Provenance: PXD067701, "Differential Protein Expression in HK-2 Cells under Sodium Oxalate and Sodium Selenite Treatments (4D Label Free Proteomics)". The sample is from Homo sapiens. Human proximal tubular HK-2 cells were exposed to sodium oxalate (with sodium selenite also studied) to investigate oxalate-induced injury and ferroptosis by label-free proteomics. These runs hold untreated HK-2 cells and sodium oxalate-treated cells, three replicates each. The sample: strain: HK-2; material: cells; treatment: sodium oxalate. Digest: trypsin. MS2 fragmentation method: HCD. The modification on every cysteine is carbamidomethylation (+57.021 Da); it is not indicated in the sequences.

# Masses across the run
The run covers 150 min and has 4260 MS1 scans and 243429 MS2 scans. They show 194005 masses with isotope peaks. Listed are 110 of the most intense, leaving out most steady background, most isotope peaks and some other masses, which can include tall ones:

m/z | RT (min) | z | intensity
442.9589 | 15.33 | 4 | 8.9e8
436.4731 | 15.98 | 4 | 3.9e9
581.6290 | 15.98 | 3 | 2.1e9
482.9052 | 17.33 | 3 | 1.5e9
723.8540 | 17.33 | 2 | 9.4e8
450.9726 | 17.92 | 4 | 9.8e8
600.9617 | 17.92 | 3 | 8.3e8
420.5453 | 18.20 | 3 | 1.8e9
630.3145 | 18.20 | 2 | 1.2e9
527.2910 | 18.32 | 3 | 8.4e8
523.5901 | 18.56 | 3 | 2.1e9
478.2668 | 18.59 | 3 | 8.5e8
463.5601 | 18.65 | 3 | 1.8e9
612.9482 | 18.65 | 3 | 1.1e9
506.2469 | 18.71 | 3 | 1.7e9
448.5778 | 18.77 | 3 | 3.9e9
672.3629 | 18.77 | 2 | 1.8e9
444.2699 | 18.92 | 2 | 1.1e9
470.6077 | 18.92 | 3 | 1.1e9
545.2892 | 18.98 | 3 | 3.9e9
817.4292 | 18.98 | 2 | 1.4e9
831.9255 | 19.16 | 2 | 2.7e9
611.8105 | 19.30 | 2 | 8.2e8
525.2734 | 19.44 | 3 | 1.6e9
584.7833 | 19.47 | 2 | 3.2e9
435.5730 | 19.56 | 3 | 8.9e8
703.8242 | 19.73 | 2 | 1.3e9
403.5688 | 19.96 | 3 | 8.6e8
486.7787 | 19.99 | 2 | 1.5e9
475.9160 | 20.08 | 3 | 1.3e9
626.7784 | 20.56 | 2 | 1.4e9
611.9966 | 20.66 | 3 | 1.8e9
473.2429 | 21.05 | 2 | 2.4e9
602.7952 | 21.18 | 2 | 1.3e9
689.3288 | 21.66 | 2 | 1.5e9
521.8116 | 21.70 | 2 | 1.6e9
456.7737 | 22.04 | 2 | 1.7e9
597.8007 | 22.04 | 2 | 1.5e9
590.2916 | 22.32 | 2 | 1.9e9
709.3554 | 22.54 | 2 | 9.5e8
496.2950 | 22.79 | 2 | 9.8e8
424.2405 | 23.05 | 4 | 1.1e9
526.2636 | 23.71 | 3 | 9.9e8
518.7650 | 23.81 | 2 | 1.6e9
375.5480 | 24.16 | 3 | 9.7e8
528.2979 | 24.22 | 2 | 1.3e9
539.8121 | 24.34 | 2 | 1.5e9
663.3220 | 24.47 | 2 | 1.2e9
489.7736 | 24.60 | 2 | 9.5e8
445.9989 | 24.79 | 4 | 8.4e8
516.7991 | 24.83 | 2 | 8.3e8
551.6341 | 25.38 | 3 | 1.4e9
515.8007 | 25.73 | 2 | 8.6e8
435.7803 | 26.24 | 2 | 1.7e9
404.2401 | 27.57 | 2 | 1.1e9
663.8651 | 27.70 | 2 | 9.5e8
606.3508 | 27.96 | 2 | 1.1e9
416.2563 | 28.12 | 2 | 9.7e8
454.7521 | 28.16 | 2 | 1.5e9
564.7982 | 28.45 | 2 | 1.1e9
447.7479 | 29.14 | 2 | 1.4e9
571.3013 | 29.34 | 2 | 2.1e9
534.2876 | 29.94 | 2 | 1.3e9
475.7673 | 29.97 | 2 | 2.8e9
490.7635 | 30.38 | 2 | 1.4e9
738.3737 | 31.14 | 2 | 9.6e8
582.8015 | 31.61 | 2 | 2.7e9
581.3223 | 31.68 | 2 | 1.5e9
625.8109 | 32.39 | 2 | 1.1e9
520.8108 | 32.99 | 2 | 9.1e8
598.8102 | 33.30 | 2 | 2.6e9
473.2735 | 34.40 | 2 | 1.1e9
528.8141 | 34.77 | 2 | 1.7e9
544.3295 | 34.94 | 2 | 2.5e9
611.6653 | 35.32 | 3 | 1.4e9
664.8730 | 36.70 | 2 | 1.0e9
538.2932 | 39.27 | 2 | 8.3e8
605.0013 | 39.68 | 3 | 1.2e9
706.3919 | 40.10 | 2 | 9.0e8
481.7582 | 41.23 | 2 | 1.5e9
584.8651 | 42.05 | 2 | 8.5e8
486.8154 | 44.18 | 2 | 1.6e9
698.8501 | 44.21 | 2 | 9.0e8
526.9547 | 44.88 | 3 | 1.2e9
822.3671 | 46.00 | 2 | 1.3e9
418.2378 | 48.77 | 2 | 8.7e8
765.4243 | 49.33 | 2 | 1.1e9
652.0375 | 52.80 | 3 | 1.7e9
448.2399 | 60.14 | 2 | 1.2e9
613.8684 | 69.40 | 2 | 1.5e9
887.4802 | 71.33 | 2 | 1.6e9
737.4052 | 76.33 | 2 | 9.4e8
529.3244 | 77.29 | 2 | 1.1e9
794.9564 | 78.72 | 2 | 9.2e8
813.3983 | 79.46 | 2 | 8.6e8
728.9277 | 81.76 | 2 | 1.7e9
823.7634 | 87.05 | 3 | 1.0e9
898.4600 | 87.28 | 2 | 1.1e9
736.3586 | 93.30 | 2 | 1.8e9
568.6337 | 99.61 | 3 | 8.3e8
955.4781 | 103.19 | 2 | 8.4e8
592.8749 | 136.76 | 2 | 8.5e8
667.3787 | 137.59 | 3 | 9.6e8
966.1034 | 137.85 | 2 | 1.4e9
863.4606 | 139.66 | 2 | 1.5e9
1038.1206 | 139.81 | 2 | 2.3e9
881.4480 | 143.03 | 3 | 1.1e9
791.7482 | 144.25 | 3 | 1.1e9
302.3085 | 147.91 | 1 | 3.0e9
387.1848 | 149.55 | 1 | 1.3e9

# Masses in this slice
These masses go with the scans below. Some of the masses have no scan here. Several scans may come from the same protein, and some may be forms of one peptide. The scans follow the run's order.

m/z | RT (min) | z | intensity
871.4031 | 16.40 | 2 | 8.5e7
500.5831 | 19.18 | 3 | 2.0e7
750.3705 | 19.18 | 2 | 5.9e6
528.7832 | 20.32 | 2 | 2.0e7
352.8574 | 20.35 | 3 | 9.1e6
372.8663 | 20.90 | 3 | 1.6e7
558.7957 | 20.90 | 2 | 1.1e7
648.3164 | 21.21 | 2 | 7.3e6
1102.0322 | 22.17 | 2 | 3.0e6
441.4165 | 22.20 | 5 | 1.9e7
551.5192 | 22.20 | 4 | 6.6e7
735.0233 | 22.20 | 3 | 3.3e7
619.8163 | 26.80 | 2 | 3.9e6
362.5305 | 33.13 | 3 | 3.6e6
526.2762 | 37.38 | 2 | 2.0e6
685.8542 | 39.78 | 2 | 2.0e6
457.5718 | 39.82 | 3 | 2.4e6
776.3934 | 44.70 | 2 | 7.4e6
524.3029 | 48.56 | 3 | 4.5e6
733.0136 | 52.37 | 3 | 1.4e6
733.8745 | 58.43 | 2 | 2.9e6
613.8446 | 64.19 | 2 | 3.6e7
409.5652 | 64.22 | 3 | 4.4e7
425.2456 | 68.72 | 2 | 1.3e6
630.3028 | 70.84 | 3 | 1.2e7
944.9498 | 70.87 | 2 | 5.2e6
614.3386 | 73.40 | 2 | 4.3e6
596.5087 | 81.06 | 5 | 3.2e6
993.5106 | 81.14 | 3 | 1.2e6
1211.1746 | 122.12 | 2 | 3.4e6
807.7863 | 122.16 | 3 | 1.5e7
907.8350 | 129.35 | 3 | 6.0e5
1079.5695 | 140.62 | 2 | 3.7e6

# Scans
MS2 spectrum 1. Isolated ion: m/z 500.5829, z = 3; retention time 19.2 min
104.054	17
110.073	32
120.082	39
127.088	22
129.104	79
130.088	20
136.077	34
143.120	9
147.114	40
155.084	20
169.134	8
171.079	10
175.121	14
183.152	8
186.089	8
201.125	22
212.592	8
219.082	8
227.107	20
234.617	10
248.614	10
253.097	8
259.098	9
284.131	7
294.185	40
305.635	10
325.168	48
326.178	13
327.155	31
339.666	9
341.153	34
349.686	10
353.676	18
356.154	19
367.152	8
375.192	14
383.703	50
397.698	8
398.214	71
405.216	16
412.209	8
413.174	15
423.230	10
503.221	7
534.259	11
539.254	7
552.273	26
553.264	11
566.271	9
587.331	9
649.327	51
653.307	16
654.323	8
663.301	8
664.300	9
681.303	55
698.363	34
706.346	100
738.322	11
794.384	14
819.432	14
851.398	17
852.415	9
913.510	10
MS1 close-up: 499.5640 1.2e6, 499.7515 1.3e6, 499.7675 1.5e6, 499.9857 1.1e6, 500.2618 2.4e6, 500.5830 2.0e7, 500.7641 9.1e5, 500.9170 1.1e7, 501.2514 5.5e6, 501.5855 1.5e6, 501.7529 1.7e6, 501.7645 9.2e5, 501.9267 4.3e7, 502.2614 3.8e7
Assignments: 110.073 immonium H, 120.082 immonium F, 127.088 int. GP-CO, 129.104 y1-H2O, 130.088 y1-NH3, 147.114 y1, 155.084 int. GP, 171.079 b3-H2O^2, 186.089 int. GGA, 227.107 b2-NH3, 248.614 b4^2, 253.097 int. DH, 259.098 int. EE, 294.185 y2, 305.635 b6^2, 325.168 y5^2, 341.153 b7^2, 353.676 y6^2, 397.698 b8^2, 405.216 y3-H2O, 413.174 int. GPEE, 423.230 y3, 503.221 int. PEEF, 534.259 y4-H2O, 539.254 b11^2, 552.273 y4, 649.327 y5, 653.307 a7, 663.301 b7-H2O, 681.303 b7, 706.346 y6, 794.384 b8, 819.432 y7, 851.398 b9
Sequence: DKDHGGALGPEEFK [firm, 99%]

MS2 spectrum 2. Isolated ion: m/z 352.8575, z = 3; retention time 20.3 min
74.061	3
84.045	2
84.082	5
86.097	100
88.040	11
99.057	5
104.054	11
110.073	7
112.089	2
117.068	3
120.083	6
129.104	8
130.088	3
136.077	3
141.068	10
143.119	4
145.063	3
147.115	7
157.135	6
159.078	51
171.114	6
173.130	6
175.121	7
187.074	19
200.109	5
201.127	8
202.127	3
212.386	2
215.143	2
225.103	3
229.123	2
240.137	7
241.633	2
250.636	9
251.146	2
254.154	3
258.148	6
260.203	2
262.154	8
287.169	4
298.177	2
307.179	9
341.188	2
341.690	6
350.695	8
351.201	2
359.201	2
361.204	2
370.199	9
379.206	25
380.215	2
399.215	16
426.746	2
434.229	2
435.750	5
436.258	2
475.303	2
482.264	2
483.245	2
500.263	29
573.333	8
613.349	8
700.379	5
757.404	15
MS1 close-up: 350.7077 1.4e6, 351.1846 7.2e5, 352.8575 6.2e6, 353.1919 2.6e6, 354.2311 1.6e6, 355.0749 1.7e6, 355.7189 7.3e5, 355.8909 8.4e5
Assignments: 74.061 immonium T, 86.097 immonium L/I, 88.040 a1, 110.073 immonium H, 112.089 immonium R-NH3, 117.068 int. GS-CO, 143.119 int. LG-CO, 145.063 int. GS, 159.078 a2, 171.114 int. LG, 173.130 int. SL-CO, 175.121 y1, 187.074 b2, 200.109 y3^2, 201.127 int. SL, 215.143 int. LT, 225.103 int. HS, 240.137 int. LGS-H2O, 241.633 y4-H2O^2, 250.636 y4^2, 258.148 int. LGS, 262.154 y2, 298.177 y5-H2O^2, 307.179 y5^2, 341.690 y6-H2O^2, 350.695 y6^2, 370.199 y7-H2O^2, 379.206 y7^2, 399.215 y3, 426.746 y8-H2O^2, 435.750 y8^2, 500.263 y4, 613.349 y5, 700.379 y6, 757.404 y7
Sequence: DALGSLTHSR [firm, 99%]

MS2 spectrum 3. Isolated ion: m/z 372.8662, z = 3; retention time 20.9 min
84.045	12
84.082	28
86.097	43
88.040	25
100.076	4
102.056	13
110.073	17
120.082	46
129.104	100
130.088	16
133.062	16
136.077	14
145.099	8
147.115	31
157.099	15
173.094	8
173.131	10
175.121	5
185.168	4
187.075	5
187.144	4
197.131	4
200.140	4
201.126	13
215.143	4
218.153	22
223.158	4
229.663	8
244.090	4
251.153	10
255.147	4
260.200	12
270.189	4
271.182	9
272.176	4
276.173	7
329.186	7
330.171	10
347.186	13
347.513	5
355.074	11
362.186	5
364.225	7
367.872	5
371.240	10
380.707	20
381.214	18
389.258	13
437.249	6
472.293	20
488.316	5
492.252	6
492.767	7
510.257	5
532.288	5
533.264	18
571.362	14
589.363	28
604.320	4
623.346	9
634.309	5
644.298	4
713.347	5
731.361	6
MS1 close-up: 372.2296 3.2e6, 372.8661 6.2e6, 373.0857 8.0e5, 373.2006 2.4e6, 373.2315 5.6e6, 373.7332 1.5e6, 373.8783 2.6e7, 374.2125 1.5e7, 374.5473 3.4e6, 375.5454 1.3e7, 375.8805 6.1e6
Assignments: 84.045 immonium E-H2O, 84.082 immonium K-NH3, 86.097 immonium L/I, 88.040 a1, 102.056 immonium E, 110.073 immonium H, 129.104 y1-H2O, 130.088 y1-NH3, 136.077 immonium Y, 147.115 y1, 200.140 y2-H2O, 201.126 y2-NH3, 218.153 y2, 244.090 b2, 329.186 a3, 380.707 y6^2, 381.214 y3, 437.249 y7^2, 492.252 y4-H2O, 492.767 y8-NH3^2, 510.257 y4, 623.346 y5
Sequence: DQLHLEYAK [firm, 99%]

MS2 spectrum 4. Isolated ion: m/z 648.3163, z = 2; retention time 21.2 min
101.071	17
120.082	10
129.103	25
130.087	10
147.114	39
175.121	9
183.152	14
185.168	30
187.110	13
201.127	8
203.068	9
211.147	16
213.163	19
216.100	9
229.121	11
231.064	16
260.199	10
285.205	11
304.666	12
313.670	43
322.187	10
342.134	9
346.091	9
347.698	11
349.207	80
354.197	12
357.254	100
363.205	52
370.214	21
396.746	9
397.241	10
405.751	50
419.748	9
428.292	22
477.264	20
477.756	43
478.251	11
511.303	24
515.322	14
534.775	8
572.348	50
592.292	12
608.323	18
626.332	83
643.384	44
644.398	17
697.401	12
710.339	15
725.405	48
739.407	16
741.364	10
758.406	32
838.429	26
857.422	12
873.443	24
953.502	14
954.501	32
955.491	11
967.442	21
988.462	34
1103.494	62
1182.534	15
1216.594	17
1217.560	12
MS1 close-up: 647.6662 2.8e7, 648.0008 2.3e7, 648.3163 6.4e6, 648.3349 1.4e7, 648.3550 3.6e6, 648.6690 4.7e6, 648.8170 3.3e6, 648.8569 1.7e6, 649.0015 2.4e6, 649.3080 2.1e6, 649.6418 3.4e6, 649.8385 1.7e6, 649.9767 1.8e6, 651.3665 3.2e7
Assignments: 101.071 immonium Q, 120.082 immonium F, 175.121 y1, 201.127 b2, 322.187 y2, 710.339 y5, 967.442 y7, 1103.494 b9-H2O, 1182.534 y9
Sequence: ISQEQMQEFR [fair, 80%] / other [speculative, 20%]

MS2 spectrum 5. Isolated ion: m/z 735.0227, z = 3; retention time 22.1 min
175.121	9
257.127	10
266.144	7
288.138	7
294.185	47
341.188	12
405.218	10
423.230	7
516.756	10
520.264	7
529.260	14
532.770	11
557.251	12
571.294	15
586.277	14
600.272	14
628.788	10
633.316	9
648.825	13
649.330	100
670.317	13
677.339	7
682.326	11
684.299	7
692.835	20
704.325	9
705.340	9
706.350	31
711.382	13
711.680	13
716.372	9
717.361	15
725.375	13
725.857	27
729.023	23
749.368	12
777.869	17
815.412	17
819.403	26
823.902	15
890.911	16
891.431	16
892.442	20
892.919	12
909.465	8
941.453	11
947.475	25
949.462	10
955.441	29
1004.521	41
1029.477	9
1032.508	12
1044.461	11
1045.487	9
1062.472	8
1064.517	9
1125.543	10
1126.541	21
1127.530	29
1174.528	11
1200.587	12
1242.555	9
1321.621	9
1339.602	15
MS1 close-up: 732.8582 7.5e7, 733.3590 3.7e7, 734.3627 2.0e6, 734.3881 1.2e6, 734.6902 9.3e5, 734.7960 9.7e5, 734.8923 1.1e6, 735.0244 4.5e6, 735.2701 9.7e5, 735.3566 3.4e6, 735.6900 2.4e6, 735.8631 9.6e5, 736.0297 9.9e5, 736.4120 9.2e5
Compared with scan 1, the neutral mass is about 703.32 Da heavier. Recurring here: scan 1's y2, y3, y5 and y6. Moved by the same mass, divided by the ion's charge: scan 1's b4^2 to 600.272 (b10^2 here), b8^2 to 749.368 (b14^2 here), b11^2 to 890.911 (b17^2 here).
Assignments: 288.138 b3-H2O, 294.185 y2, 405.218 y3-H2O, 423.230 y3, 529.260 a5, 557.251 b5, 571.294 y11^2, 600.272 b10^2, 628.788 b11^2, 649.330 y5, 684.299 b13-NH3^2, 704.325 b6, 706.350 y6, 729.023 p-H2O^3, 749.368 b14^2, 777.869 b15^2, 823.902 y15^2, 890.911 b17^2, 892.442 y16^2, 949.462 y17^2, 955.441 b18^2, 1004.521 y10, 1044.461 b9-H2O, 1062.472 b9
Sequence: ASFNHFDKDHGGALGPEEFK [firm, 99%]

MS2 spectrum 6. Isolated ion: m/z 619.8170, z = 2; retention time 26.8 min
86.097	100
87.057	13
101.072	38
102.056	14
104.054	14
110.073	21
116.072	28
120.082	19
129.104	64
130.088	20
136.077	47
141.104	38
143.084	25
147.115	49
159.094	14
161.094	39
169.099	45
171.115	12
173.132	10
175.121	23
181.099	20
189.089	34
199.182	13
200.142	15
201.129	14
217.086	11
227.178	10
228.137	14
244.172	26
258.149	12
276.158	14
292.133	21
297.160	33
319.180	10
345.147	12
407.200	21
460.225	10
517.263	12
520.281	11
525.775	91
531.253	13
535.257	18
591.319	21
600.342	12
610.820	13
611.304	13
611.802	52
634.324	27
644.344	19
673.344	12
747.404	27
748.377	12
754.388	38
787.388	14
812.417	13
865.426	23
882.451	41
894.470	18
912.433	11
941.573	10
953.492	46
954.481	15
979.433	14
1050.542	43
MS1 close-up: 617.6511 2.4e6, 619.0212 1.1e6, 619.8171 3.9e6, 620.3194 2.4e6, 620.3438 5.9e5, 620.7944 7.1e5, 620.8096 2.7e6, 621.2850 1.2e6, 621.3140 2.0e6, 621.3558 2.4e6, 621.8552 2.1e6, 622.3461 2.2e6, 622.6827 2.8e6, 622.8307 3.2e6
Assignments: 86.097 immonium L/I, 101.072 immonium Q, 102.056 immonium E, 104.054 immonium M, 129.104 y1-H2O, 130.088 y1-NH3, 136.077 immonium Y, 141.104 int. PA-CO, 147.115 y1, 161.094 a2, 169.099 int. PA, 189.089 b2, 258.149 a3, 276.158 y2, 292.133 int. QY, 297.160 int. PAQ, 407.200 y3, 460.225 int. PAQY, 517.263 y9-NH3^2, 520.281 y4, 525.775 y9^2, 591.319 y5, 610.820 p-H2O^2, 611.304 p-NH3^2, 644.344 int. PAQYAL, 754.388 y6, 865.426 y7-NH3, 882.451 y7, 953.492 y8, 1050.542 y9
Sequence: STPAQYALMEK [firm, 99%]

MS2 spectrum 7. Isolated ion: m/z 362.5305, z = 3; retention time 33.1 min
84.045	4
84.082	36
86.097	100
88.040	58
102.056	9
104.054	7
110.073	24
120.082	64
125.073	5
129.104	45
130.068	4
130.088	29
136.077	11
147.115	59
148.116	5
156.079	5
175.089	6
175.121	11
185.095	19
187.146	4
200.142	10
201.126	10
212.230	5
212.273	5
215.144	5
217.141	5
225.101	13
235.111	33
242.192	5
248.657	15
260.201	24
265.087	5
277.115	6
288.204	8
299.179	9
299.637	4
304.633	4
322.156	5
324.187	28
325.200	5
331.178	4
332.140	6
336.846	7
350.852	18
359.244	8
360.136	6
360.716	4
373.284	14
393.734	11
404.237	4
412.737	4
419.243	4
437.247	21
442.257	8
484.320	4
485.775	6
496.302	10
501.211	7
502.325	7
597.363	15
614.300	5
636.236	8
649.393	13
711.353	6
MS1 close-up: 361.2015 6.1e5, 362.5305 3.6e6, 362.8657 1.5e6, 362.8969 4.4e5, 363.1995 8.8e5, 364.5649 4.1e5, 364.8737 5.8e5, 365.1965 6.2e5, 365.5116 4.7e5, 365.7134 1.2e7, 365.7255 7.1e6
Assignments: 84.045 immonium E-H2O, 84.082 immonium K-NH3, 86.097 immonium L/I, 88.040 a1, 102.056 immonium E, 110.073 immonium H, 120.082 immonium F, 129.104 y1-H2O, 130.088 y1-NH3, 147.115 y1, 148.116 y1 M+1, 185.095 a2, 187.146 y3^2, 225.101 int. SH, 260.201 y2, 322.156 int. PSH, 324.187 y8^3, 325.200 y5^2, 373.284 y3, 393.734 y6^2, 437.247 y7^2, 484.320 y4-H2O, 485.775 y8^2, 501.211 int. SHFE, 502.325 y4, 649.393 y5, 711.353 int. PSHFEL
Sequence: DPSHFELLK [firm, 99%]

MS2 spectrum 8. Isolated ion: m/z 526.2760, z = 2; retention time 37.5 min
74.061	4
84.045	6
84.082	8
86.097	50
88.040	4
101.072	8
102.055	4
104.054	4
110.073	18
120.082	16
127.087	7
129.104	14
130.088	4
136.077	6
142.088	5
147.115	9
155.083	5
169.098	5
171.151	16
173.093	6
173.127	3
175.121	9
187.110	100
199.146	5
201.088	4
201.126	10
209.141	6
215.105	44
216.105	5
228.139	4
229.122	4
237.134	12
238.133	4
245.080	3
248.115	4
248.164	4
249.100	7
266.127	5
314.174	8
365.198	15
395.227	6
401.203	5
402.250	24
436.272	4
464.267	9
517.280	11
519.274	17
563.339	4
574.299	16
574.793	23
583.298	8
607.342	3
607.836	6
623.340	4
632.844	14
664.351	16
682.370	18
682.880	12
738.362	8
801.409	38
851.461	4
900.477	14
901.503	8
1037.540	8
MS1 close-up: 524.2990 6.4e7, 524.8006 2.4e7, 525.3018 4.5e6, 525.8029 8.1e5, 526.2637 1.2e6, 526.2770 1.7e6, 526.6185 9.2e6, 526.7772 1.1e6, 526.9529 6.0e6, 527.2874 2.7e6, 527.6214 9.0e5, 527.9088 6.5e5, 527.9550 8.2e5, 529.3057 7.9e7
Assignments: 74.061 immonium T, 84.045 immonium E-H2O, 84.082 immonium K-NH3, 86.097 immonium L/I, 88.040 immonium D, 102.055 a1, 120.082 immonium F, 129.104 y1-H2O, 130.088 y1-NH3, 147.115 y1, 173.093 a2, 201.088 b2, 248.164 y2, 314.174 b3, 395.227 y3, 623.340 y5, 738.362 y6, 851.461 y7
Sequence: EALDEVFTK [fair, 75%] / other [speculative, 25%]

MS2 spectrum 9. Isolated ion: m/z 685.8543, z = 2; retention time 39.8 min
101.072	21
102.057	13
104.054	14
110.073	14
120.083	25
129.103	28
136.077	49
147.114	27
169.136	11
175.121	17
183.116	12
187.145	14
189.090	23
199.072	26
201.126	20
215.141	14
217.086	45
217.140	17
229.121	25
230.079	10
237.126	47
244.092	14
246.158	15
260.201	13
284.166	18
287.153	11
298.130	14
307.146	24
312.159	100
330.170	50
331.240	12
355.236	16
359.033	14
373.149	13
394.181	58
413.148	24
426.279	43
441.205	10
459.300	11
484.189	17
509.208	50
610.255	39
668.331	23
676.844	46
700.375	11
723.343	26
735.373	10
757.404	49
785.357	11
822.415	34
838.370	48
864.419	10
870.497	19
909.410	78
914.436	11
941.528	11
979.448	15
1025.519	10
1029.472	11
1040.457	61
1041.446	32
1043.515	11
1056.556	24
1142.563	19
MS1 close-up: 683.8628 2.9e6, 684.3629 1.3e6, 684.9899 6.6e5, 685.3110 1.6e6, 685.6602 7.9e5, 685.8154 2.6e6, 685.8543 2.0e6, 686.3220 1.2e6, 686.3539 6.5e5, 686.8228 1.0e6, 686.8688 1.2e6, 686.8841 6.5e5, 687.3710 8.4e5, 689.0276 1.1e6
Relative to scan 2, the neutral mass is about 314.14 Da heavier. Shared peaks include that scan's y1, y6 and y7.
Assignments: 101.072 a1, 110.073 immonium H, 175.121 y1, 287.153 a2, 413.148 b3-NH3, 484.189 b4-NH3, 676.844 p-H2O^2, 700.375 y6, 757.404 y7, 870.497 y8, 941.528 y9, 1056.556 y10
Sequence: QWDALGSLTHSR [good, 90%]

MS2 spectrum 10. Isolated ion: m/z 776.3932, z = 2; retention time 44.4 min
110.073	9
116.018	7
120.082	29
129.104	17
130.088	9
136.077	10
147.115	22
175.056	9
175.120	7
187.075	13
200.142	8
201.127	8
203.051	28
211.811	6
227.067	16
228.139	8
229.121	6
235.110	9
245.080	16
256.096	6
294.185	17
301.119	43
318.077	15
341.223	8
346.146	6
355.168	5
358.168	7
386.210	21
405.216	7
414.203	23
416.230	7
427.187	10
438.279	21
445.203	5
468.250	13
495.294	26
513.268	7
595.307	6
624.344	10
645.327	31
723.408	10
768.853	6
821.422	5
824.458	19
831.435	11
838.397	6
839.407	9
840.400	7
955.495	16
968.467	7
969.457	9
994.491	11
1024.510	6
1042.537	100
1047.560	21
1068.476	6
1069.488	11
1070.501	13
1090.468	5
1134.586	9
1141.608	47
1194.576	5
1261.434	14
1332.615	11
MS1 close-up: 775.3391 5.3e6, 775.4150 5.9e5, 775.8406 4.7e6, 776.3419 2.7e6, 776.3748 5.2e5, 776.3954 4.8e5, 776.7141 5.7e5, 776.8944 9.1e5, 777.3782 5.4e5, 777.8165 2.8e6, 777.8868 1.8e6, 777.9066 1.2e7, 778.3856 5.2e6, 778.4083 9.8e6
Assignments: 129.104 y1-H2O, 130.088 y1-NH3, 136.077 immonium Y, 147.115 y1, 227.067 b2-H2O, 245.080 b2, 358.168 b3, 427.187 b4-H2O, 445.203 b4, 645.327 y6, 831.435 y8, 994.491 y9
Sequence: DELSLYSVPEGQSK [good, 90%]

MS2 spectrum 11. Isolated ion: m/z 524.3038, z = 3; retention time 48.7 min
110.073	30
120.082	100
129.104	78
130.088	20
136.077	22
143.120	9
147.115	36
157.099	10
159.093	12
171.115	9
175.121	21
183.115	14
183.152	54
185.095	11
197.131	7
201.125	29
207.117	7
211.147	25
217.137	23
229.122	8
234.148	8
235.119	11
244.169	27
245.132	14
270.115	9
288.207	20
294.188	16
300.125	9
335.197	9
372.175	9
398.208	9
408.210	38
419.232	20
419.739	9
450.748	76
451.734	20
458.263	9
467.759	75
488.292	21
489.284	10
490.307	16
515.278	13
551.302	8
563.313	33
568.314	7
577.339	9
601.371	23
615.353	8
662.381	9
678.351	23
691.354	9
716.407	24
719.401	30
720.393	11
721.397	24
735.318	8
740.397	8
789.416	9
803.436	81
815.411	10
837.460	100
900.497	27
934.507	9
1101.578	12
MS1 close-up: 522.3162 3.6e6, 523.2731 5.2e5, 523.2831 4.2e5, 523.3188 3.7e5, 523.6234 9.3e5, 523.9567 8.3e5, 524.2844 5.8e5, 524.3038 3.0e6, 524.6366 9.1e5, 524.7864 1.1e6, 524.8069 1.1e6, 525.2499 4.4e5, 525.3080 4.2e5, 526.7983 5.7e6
Assignments: 129.104 y1-H2O, 130.088 y1-NH3, 147.115 y1, 159.093 y3-H2O^2, 201.125 a2, 229.122 b2, 234.148 y2, 335.197 y3, 551.302 y11^2, 563.313 y5, 615.353 y12^2, 662.381 y6, 719.401 y7, 721.397 b7-H2O, 1101.578 y11
Sequence: EVIKPGDLGVDLTSK [firm, 99%]

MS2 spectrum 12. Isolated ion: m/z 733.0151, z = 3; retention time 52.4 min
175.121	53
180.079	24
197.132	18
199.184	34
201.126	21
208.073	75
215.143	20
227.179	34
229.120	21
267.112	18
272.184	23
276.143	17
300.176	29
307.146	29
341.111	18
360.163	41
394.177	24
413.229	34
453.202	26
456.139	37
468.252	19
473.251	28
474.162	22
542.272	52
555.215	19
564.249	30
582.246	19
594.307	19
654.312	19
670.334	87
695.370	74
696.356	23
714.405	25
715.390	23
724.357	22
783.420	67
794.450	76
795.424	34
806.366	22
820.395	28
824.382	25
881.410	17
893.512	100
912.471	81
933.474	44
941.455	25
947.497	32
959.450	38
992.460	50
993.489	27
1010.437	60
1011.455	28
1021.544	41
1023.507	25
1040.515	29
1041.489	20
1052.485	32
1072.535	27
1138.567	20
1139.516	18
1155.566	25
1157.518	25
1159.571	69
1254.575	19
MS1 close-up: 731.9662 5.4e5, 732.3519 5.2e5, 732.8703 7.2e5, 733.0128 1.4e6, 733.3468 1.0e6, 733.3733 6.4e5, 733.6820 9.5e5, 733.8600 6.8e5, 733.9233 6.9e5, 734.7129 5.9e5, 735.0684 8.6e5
Assignments: 175.121 y1, 413.229 y3, 453.202 b3, 542.272 y4, 582.246 b4, 594.307 y9^2, 670.334 y5, 783.420 y6, 806.366 b6-H2O, 824.382 b6, 912.471 y7, 941.455 y15^2, 1010.437 b8, 1023.507 y8-NH3, 1040.515 y8, 1157.518 b9
Sequence: EWHELEGEFQELQETHR [firm, 99%]

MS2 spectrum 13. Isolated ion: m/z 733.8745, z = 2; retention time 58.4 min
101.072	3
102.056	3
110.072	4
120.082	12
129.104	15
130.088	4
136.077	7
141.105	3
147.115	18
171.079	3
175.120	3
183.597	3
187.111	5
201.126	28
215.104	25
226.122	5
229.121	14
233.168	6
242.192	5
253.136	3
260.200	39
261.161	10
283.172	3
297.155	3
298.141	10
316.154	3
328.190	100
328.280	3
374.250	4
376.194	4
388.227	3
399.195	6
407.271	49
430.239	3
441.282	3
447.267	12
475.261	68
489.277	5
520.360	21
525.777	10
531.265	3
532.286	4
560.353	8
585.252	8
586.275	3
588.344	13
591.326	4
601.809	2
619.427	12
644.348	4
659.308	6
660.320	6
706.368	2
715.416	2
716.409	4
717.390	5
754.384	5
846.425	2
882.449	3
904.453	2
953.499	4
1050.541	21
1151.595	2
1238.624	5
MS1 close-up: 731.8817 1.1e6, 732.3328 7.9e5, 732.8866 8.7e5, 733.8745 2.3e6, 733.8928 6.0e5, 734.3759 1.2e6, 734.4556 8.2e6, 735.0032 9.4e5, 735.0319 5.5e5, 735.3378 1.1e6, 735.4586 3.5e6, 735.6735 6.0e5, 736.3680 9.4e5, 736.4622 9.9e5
Against scan 6, the neutral mass is about 228.12 Da heavier. The peaks in common include that scan's y1, y5, y6, y7, y9 and y9^2.
Assignments: 101.072 immonium Q, 102.056 immonium E, 129.104 y1-H2O, 130.088 y1-NH3, 136.077 immonium Y, 147.115 y1, 201.126 a2, 229.121 b2, 298.141 b3-H2O, 316.154 b3, 399.195 b4-H2O, 525.777 y9^2, 531.265 int. PAQYA, 591.326 y5, 644.348 int. PAQYAL, 754.384 y6, 882.449 y7, 1050.541 y9, 1151.595 y10, 1238.624 y11
Sequence: DLSTPAQYALMEK [firm, 99%]

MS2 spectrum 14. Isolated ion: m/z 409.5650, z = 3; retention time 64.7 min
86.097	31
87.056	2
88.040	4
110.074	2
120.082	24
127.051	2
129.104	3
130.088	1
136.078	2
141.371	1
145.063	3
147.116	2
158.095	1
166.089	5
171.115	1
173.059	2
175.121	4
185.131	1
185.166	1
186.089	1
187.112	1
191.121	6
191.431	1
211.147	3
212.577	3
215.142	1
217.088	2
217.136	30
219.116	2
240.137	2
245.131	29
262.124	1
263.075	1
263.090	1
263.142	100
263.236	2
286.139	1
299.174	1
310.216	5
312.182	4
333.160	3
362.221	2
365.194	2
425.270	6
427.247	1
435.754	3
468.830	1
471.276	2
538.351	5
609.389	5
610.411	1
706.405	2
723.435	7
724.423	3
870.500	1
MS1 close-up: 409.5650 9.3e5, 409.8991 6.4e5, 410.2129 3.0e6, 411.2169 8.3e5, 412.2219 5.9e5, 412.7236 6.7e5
Assignments: 86.097 immonium L/I, 87.056 immonium N, 88.040 a1, 110.074 immonium H, 120.082 immonium F, 145.063 a2, 158.095 y1-NH3, 173.059 b2, 175.121 y1, 286.139 b3, 299.174 int. NAL, 312.182 y2, 333.160 int. AFN, 362.221 y6^2, 425.270 y3, 427.247 y7-NH3^2, 435.754 y7^2, 471.276 y8^2, 538.351 y4, 609.389 y5, 706.405 y6-NH3, 723.435 y6, 870.500 y7
Sequence: DGLAFNALIHR [firm, 99%]

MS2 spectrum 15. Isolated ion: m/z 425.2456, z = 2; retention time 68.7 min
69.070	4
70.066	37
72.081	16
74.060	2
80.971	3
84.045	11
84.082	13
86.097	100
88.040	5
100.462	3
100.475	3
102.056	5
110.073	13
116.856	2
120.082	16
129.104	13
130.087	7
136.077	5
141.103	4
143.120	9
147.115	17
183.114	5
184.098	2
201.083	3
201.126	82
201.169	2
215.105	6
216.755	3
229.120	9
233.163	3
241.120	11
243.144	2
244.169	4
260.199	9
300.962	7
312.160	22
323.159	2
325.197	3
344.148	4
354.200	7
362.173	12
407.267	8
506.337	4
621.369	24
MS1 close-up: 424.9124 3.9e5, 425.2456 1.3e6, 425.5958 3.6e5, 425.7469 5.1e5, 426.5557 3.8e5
Assignments: 72.081 immonium V, 84.045 immonium E-H2O, 84.082 immonium K-NH3, 86.097 immonium L/I, 88.040 immonium D, 102.056 a1, 120.082 immonium F, 129.104 y1-H2O, 130.087 y1-NH3, 147.115 y1, 201.126 a2, 215.105 int. VD, 229.120 b2, 260.199 y2, 344.148 b3, 362.173 int. DVF, 407.267 y3, 506.337 y4, 621.369 y5
Sequence: EVDVFLK [firm, 98%]

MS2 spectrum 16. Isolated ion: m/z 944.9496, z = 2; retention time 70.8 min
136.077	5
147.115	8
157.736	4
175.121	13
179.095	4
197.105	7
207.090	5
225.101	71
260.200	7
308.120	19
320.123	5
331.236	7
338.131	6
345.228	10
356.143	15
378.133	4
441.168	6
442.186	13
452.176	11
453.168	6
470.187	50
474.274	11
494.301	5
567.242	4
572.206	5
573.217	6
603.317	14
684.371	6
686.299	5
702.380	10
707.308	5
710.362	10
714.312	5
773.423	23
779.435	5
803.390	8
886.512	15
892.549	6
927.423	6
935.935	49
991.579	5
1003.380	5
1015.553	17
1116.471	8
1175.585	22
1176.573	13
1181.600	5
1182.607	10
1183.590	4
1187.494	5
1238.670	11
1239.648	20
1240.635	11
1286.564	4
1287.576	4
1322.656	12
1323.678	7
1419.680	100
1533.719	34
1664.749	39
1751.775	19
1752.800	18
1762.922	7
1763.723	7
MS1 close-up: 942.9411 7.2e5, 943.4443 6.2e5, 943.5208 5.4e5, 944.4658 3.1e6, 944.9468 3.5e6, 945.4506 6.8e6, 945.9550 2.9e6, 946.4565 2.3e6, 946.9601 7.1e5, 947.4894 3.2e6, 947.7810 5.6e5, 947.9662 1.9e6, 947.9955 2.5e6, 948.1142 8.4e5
Assignments: 175.121 y1, 197.105 a2, 207.090 b2-H2O, 225.101 b2, 338.131 b3-H2O, 345.228 y3, 356.143 b3, 452.176 b4-H2O, 453.168 b4-NH3, 470.187 b4, 474.274 y4, 567.242 b5, 603.317 y5, 684.371 y6-H2O, 702.380 y6, 710.362 y12^2, 714.312 b6, 773.423 y7, 886.512 y8, 935.935 p-H2O^2, 1003.380 b8, 1015.553 y9, 1116.471 b9, 1175.585 y10, 1187.494 b10, 1286.564 b11, 1287.576 b11 M+1, 1322.656 y11
Sequence: HSMNPFCEIAVEEAVR [firm, 99%]

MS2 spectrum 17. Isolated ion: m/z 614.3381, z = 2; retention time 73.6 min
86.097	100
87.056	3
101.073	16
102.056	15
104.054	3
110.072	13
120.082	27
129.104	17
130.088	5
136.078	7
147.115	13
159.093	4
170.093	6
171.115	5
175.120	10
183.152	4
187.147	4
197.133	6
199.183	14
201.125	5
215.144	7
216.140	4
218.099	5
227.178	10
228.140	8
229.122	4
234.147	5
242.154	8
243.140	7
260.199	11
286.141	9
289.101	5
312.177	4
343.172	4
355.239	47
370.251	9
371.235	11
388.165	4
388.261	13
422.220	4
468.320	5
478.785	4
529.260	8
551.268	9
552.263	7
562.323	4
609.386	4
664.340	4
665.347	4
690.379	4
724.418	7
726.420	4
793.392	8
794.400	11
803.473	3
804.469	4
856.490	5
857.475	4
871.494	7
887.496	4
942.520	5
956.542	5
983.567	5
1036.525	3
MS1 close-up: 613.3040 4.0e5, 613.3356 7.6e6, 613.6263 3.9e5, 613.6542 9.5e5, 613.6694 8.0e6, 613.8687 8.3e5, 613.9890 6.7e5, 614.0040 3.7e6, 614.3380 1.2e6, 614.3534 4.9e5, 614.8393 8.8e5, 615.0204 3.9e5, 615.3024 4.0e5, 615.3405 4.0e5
Against scan 14, this peptide measures about 0.99 Da heavier. Shared peaks include scan 14's b3, y1, y2 and y5. Shifted by that mass: that scan's y6 to 724.418, y7 to 871.494.
Assignments: 86.097 immonium L/I, 110.072 immonium H, 120.082 immonium F, 175.120 y1, 286.141 b3, 312.177 y2, 609.386 y5, 724.418 y6, 871.494 y7, 942.520 y8, 1036.525 b10-NH3
Sequence: DGLAFN[+0.9840]ALIHR [tentative, 60%] / other [tentative, 40%]

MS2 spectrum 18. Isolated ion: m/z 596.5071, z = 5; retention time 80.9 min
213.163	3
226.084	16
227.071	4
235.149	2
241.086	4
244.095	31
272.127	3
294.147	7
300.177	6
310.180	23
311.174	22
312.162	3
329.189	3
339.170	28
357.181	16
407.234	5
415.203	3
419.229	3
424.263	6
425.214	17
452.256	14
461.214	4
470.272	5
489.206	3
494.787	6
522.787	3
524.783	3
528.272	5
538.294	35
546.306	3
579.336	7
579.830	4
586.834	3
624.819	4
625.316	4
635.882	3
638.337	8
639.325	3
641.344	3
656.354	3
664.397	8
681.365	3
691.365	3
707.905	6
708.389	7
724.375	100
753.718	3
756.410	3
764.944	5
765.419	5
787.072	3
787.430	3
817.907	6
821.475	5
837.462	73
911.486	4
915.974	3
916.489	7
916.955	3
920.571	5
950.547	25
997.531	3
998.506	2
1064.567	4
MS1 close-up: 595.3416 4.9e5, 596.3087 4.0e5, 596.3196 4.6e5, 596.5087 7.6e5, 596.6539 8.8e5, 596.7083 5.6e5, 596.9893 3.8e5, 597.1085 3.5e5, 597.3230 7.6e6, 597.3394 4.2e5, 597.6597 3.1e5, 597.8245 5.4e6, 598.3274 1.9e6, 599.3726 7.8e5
Assignments: 227.071 b2-H2O, 419.229 y7-NH3^2, 489.206 b4-H2O, 524.783 y9^2, 624.819 y11^2, 625.316 y11^2 M+1, 639.325 y5-NH3, 656.354 y5, 681.365 y12^2, 753.718 y20^3, 817.907 y14^2, 911.486 y8, 915.974 y16^2, 997.531 y17^2
Sequence: EDYVLVAGHYPVWSIAEHGPTHCLVK at M+1 [fair, 80%] / other [speculative, 20%]

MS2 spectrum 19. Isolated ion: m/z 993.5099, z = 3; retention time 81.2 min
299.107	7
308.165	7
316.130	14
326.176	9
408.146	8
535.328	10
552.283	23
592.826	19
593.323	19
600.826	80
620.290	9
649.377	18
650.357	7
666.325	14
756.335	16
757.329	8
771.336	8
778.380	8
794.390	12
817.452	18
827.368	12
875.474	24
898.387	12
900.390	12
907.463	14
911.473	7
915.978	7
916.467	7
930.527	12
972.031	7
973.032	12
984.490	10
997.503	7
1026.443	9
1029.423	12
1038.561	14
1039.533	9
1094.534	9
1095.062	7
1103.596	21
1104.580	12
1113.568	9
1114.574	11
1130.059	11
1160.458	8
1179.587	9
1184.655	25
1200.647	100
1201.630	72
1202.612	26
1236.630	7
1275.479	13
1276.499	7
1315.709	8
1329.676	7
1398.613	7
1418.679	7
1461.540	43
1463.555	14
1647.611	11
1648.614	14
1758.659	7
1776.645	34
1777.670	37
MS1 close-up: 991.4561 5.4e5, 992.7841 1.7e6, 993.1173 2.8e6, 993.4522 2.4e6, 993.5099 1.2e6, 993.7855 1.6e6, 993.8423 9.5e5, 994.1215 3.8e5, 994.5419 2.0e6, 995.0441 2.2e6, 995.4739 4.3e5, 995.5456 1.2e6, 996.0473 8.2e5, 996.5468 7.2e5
Assignments: 408.146 b3, 620.290 b5, 907.463 y16-NH3^2, 911.473 y8, 915.978 y16^2, 984.490 b9, 997.503 y17^2, 1094.534 y19^2, 1130.059 y20^2, 1179.587 y21^2
Sequence: EDYVLVAGHYPVWSIAEHGPTHCLVK at M+1 [fair, 65%] / other [speculative, 35%]

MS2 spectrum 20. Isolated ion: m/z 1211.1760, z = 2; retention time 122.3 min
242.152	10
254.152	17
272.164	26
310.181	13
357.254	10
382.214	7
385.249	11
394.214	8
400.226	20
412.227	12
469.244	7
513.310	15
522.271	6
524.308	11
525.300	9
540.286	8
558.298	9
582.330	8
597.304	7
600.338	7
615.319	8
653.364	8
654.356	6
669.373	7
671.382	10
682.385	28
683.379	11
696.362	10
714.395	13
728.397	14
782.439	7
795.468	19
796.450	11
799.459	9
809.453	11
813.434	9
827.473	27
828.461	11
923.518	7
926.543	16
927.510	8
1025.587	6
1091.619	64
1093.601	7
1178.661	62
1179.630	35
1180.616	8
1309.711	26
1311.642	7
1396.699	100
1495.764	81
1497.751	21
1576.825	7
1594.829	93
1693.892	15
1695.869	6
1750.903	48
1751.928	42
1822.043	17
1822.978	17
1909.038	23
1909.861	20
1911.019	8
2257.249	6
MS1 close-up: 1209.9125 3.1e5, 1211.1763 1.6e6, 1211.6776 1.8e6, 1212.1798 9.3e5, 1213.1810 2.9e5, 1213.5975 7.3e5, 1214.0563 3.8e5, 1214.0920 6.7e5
Assignments: 242.152 int. LQ, 254.152 b3-H2O, 272.164 b3, 310.181 y2, 357.254 a4, 385.249 b4, 513.310 b5, 524.308 y4, 582.330 b6-H2O, 600.338 b6, 653.364 b7-H2O, 654.356 b7-NH3, 671.382 b7, 682.385 y6, 728.397 b8, 795.468 y7, 809.453 b9-H2O, 827.473 b9, 923.518 y8, 926.543 b10, 1025.587 b11, 1091.619 y10, 1178.661 y11, 1309.711 y12, 1396.699 y13, 1495.764 y14, 1576.825 y15-H2O, 1594.829 y15, 1693.892 y16, 1909.038 y19, 2257.249 b23-H2O
Sequence: ISALQSAGVVVSMSPAQLGTTIYK [firm, 99%]

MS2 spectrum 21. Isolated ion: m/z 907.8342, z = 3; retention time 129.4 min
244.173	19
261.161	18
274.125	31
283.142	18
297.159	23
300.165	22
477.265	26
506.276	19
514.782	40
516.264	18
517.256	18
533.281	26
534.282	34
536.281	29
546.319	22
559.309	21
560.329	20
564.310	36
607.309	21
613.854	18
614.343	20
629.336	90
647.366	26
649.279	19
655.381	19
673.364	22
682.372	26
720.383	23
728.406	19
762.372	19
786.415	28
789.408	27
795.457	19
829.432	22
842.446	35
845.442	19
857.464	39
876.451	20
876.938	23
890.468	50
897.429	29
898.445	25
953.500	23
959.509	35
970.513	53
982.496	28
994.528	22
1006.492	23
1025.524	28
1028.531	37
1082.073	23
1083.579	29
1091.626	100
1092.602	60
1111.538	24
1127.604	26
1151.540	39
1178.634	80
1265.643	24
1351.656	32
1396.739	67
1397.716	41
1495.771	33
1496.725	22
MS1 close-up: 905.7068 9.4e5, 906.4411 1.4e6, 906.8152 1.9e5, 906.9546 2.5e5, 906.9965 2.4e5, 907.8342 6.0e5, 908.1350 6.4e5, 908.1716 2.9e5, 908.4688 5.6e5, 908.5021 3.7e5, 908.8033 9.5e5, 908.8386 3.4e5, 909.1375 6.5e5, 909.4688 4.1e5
Assignments: 283.142 b2-H2O, 477.265 b9-H2O^2, 514.782 b10^2, 546.319 y10^2, 564.310 b11^2, 682.372 y6, 789.408 y15-NH3^2, 795.457 y7, 953.500 b9-H2O, 1028.531 b10, 1091.626 y10, 1127.604 b11, 1178.634 y11, 1396.739 y13, 1495.771 y14
Sequence: EK[+43.0058]ISALQSAGVVVSMSPAQLGTTIYK [speculative, 30%] / other [fair, 70%]

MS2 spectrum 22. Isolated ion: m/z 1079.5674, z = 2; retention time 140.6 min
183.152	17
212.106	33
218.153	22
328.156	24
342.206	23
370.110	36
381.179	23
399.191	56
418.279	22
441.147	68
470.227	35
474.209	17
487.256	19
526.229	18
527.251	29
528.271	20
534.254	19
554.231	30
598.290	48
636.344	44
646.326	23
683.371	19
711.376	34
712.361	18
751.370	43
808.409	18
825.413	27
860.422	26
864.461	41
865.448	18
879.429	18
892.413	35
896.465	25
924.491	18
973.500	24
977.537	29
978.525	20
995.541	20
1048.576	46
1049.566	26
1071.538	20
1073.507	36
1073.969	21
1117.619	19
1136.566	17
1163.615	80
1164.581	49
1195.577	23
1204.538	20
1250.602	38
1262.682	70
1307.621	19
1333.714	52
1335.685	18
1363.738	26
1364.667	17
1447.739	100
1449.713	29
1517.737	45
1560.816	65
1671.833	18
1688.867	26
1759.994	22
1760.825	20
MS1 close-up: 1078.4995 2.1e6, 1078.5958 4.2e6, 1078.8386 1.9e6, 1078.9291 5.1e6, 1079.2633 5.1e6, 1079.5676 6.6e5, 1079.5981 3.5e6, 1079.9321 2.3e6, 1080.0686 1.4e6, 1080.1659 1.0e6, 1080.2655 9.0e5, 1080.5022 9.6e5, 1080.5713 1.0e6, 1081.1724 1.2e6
Assignments: 646.326 y6, 860.422 y8, 973.500 y9, 1136.566 y10, 1250.602 y11
Sequence: GLEGPLDLINYIDVAQQDGK [good, 90%]

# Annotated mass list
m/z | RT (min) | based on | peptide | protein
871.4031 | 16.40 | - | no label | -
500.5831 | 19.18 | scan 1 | DKDHGGALGPEEFK | ACTN4
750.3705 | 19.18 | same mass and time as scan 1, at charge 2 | DKDHGGALGPEEFK | ACTN4
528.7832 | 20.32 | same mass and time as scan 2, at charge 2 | DALGSLTHSR | ACTN4
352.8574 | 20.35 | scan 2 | DALGSLTHSR | ACTN4
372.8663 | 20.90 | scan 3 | DQLHLEYAK | ACTN4
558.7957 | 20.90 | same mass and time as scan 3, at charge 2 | DQLHLEYAK | ACTN4
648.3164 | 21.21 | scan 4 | ISQEQMQEFR (uncertain) | ACTN4, if the peptide is right
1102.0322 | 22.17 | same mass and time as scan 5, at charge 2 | ASFNHFDKDHGGALGPEEFK | ACTN4
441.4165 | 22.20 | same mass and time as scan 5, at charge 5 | ASFNHFDKDHGGALGPEEFK | ACTN4
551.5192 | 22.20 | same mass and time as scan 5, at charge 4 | ASFNHFDKDHGGALGPEEFK | ACTN4
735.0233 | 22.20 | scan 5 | ASFNHFDKDHGGALGPEEFK | ACTN4
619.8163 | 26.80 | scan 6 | STPAQYALMEK | RAB34
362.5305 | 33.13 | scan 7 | DPSHFELLK | RPS6KA1
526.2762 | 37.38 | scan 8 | EALDEVFTK (uncertain) | NENF, if the peptide is right
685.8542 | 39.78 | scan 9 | QWDALGSLTHSR | ACTN4
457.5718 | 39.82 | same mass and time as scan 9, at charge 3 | QWDALGSLTHSR | ACTN4
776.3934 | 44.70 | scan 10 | DELSLYSVPEGQSK | APOO
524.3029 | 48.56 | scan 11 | EVIKPGDLGVDLTSK | ETFB
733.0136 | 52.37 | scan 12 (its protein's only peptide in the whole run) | EWHELEGEFQELQETHR | TMEM120B (rests on one peptide)
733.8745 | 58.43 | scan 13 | DLSTPAQYALMEK | RAB34
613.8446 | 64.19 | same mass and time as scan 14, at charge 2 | DGLAFNALIHR | ACTN4 (or a close relative)
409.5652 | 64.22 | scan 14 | DGLAFNALIHR | ACTN4 (or a close relative)
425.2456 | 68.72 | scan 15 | EVDVFLK | DMD
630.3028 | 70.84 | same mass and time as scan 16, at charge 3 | HSMNPFCEIAVEEAVR | ETFB
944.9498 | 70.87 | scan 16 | HSMNPFCEIAVEEAVR | ETFB
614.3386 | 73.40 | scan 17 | DGLAFN[+0.9840]ALIHR (uncertain) | ACTN4 (or a close relative), if the peptide is right
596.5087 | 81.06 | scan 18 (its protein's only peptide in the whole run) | EDYVLVAGHYPVWSIAEHGPTHCLVK at M+1 (uncertain) | ACP5, if the peptide is right (rests on one peptide)
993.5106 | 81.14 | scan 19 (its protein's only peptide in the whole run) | EDYVLVAGHYPVWSIAEHGPTHCLVK at M+1 (uncertain) | ACP5, if the peptide is right (rests on one peptide)
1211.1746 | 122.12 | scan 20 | ISALQSAGVVVSMSPAQLGTTIYK | SUCLG1
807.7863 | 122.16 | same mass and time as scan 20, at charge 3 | ISALQSAGVVVSMSPAQLGTTIYK | SUCLG1
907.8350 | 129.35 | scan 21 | EK[+43.0058]ISALQSAGVVVSMSPAQLGTTIYK (only a guess) | SUCLG1, if the peptide is right
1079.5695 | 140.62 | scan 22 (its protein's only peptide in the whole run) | GLEGPLDLINYIDVAQQDGK | ITGB1BP1 (rests on one peptide)

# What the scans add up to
- Scans 1, 2, 3, 5, 9 and 14: 6 peptides of Alpha-actinin-4 (ACTN4, O43707). These scans cover residues 194-204, 501-512, 527-535 and 772-791 of its 911 residues. 1 of the peptides could also come from a close relative. Scans 4 and 17 may belong here too.
- Scans 6 and 13: 2 peptides of Ras-related protein Rab-34 (RAB34, Q9BZG1). These scans cover residues 169-181 of its 259 residues.
- Scans 11 and 16: 2 peptides of Electron transfer flavoprotein subunit beta (ETFB, P38117). These scans cover residues 36-51 and 207-221 of its 255 residues.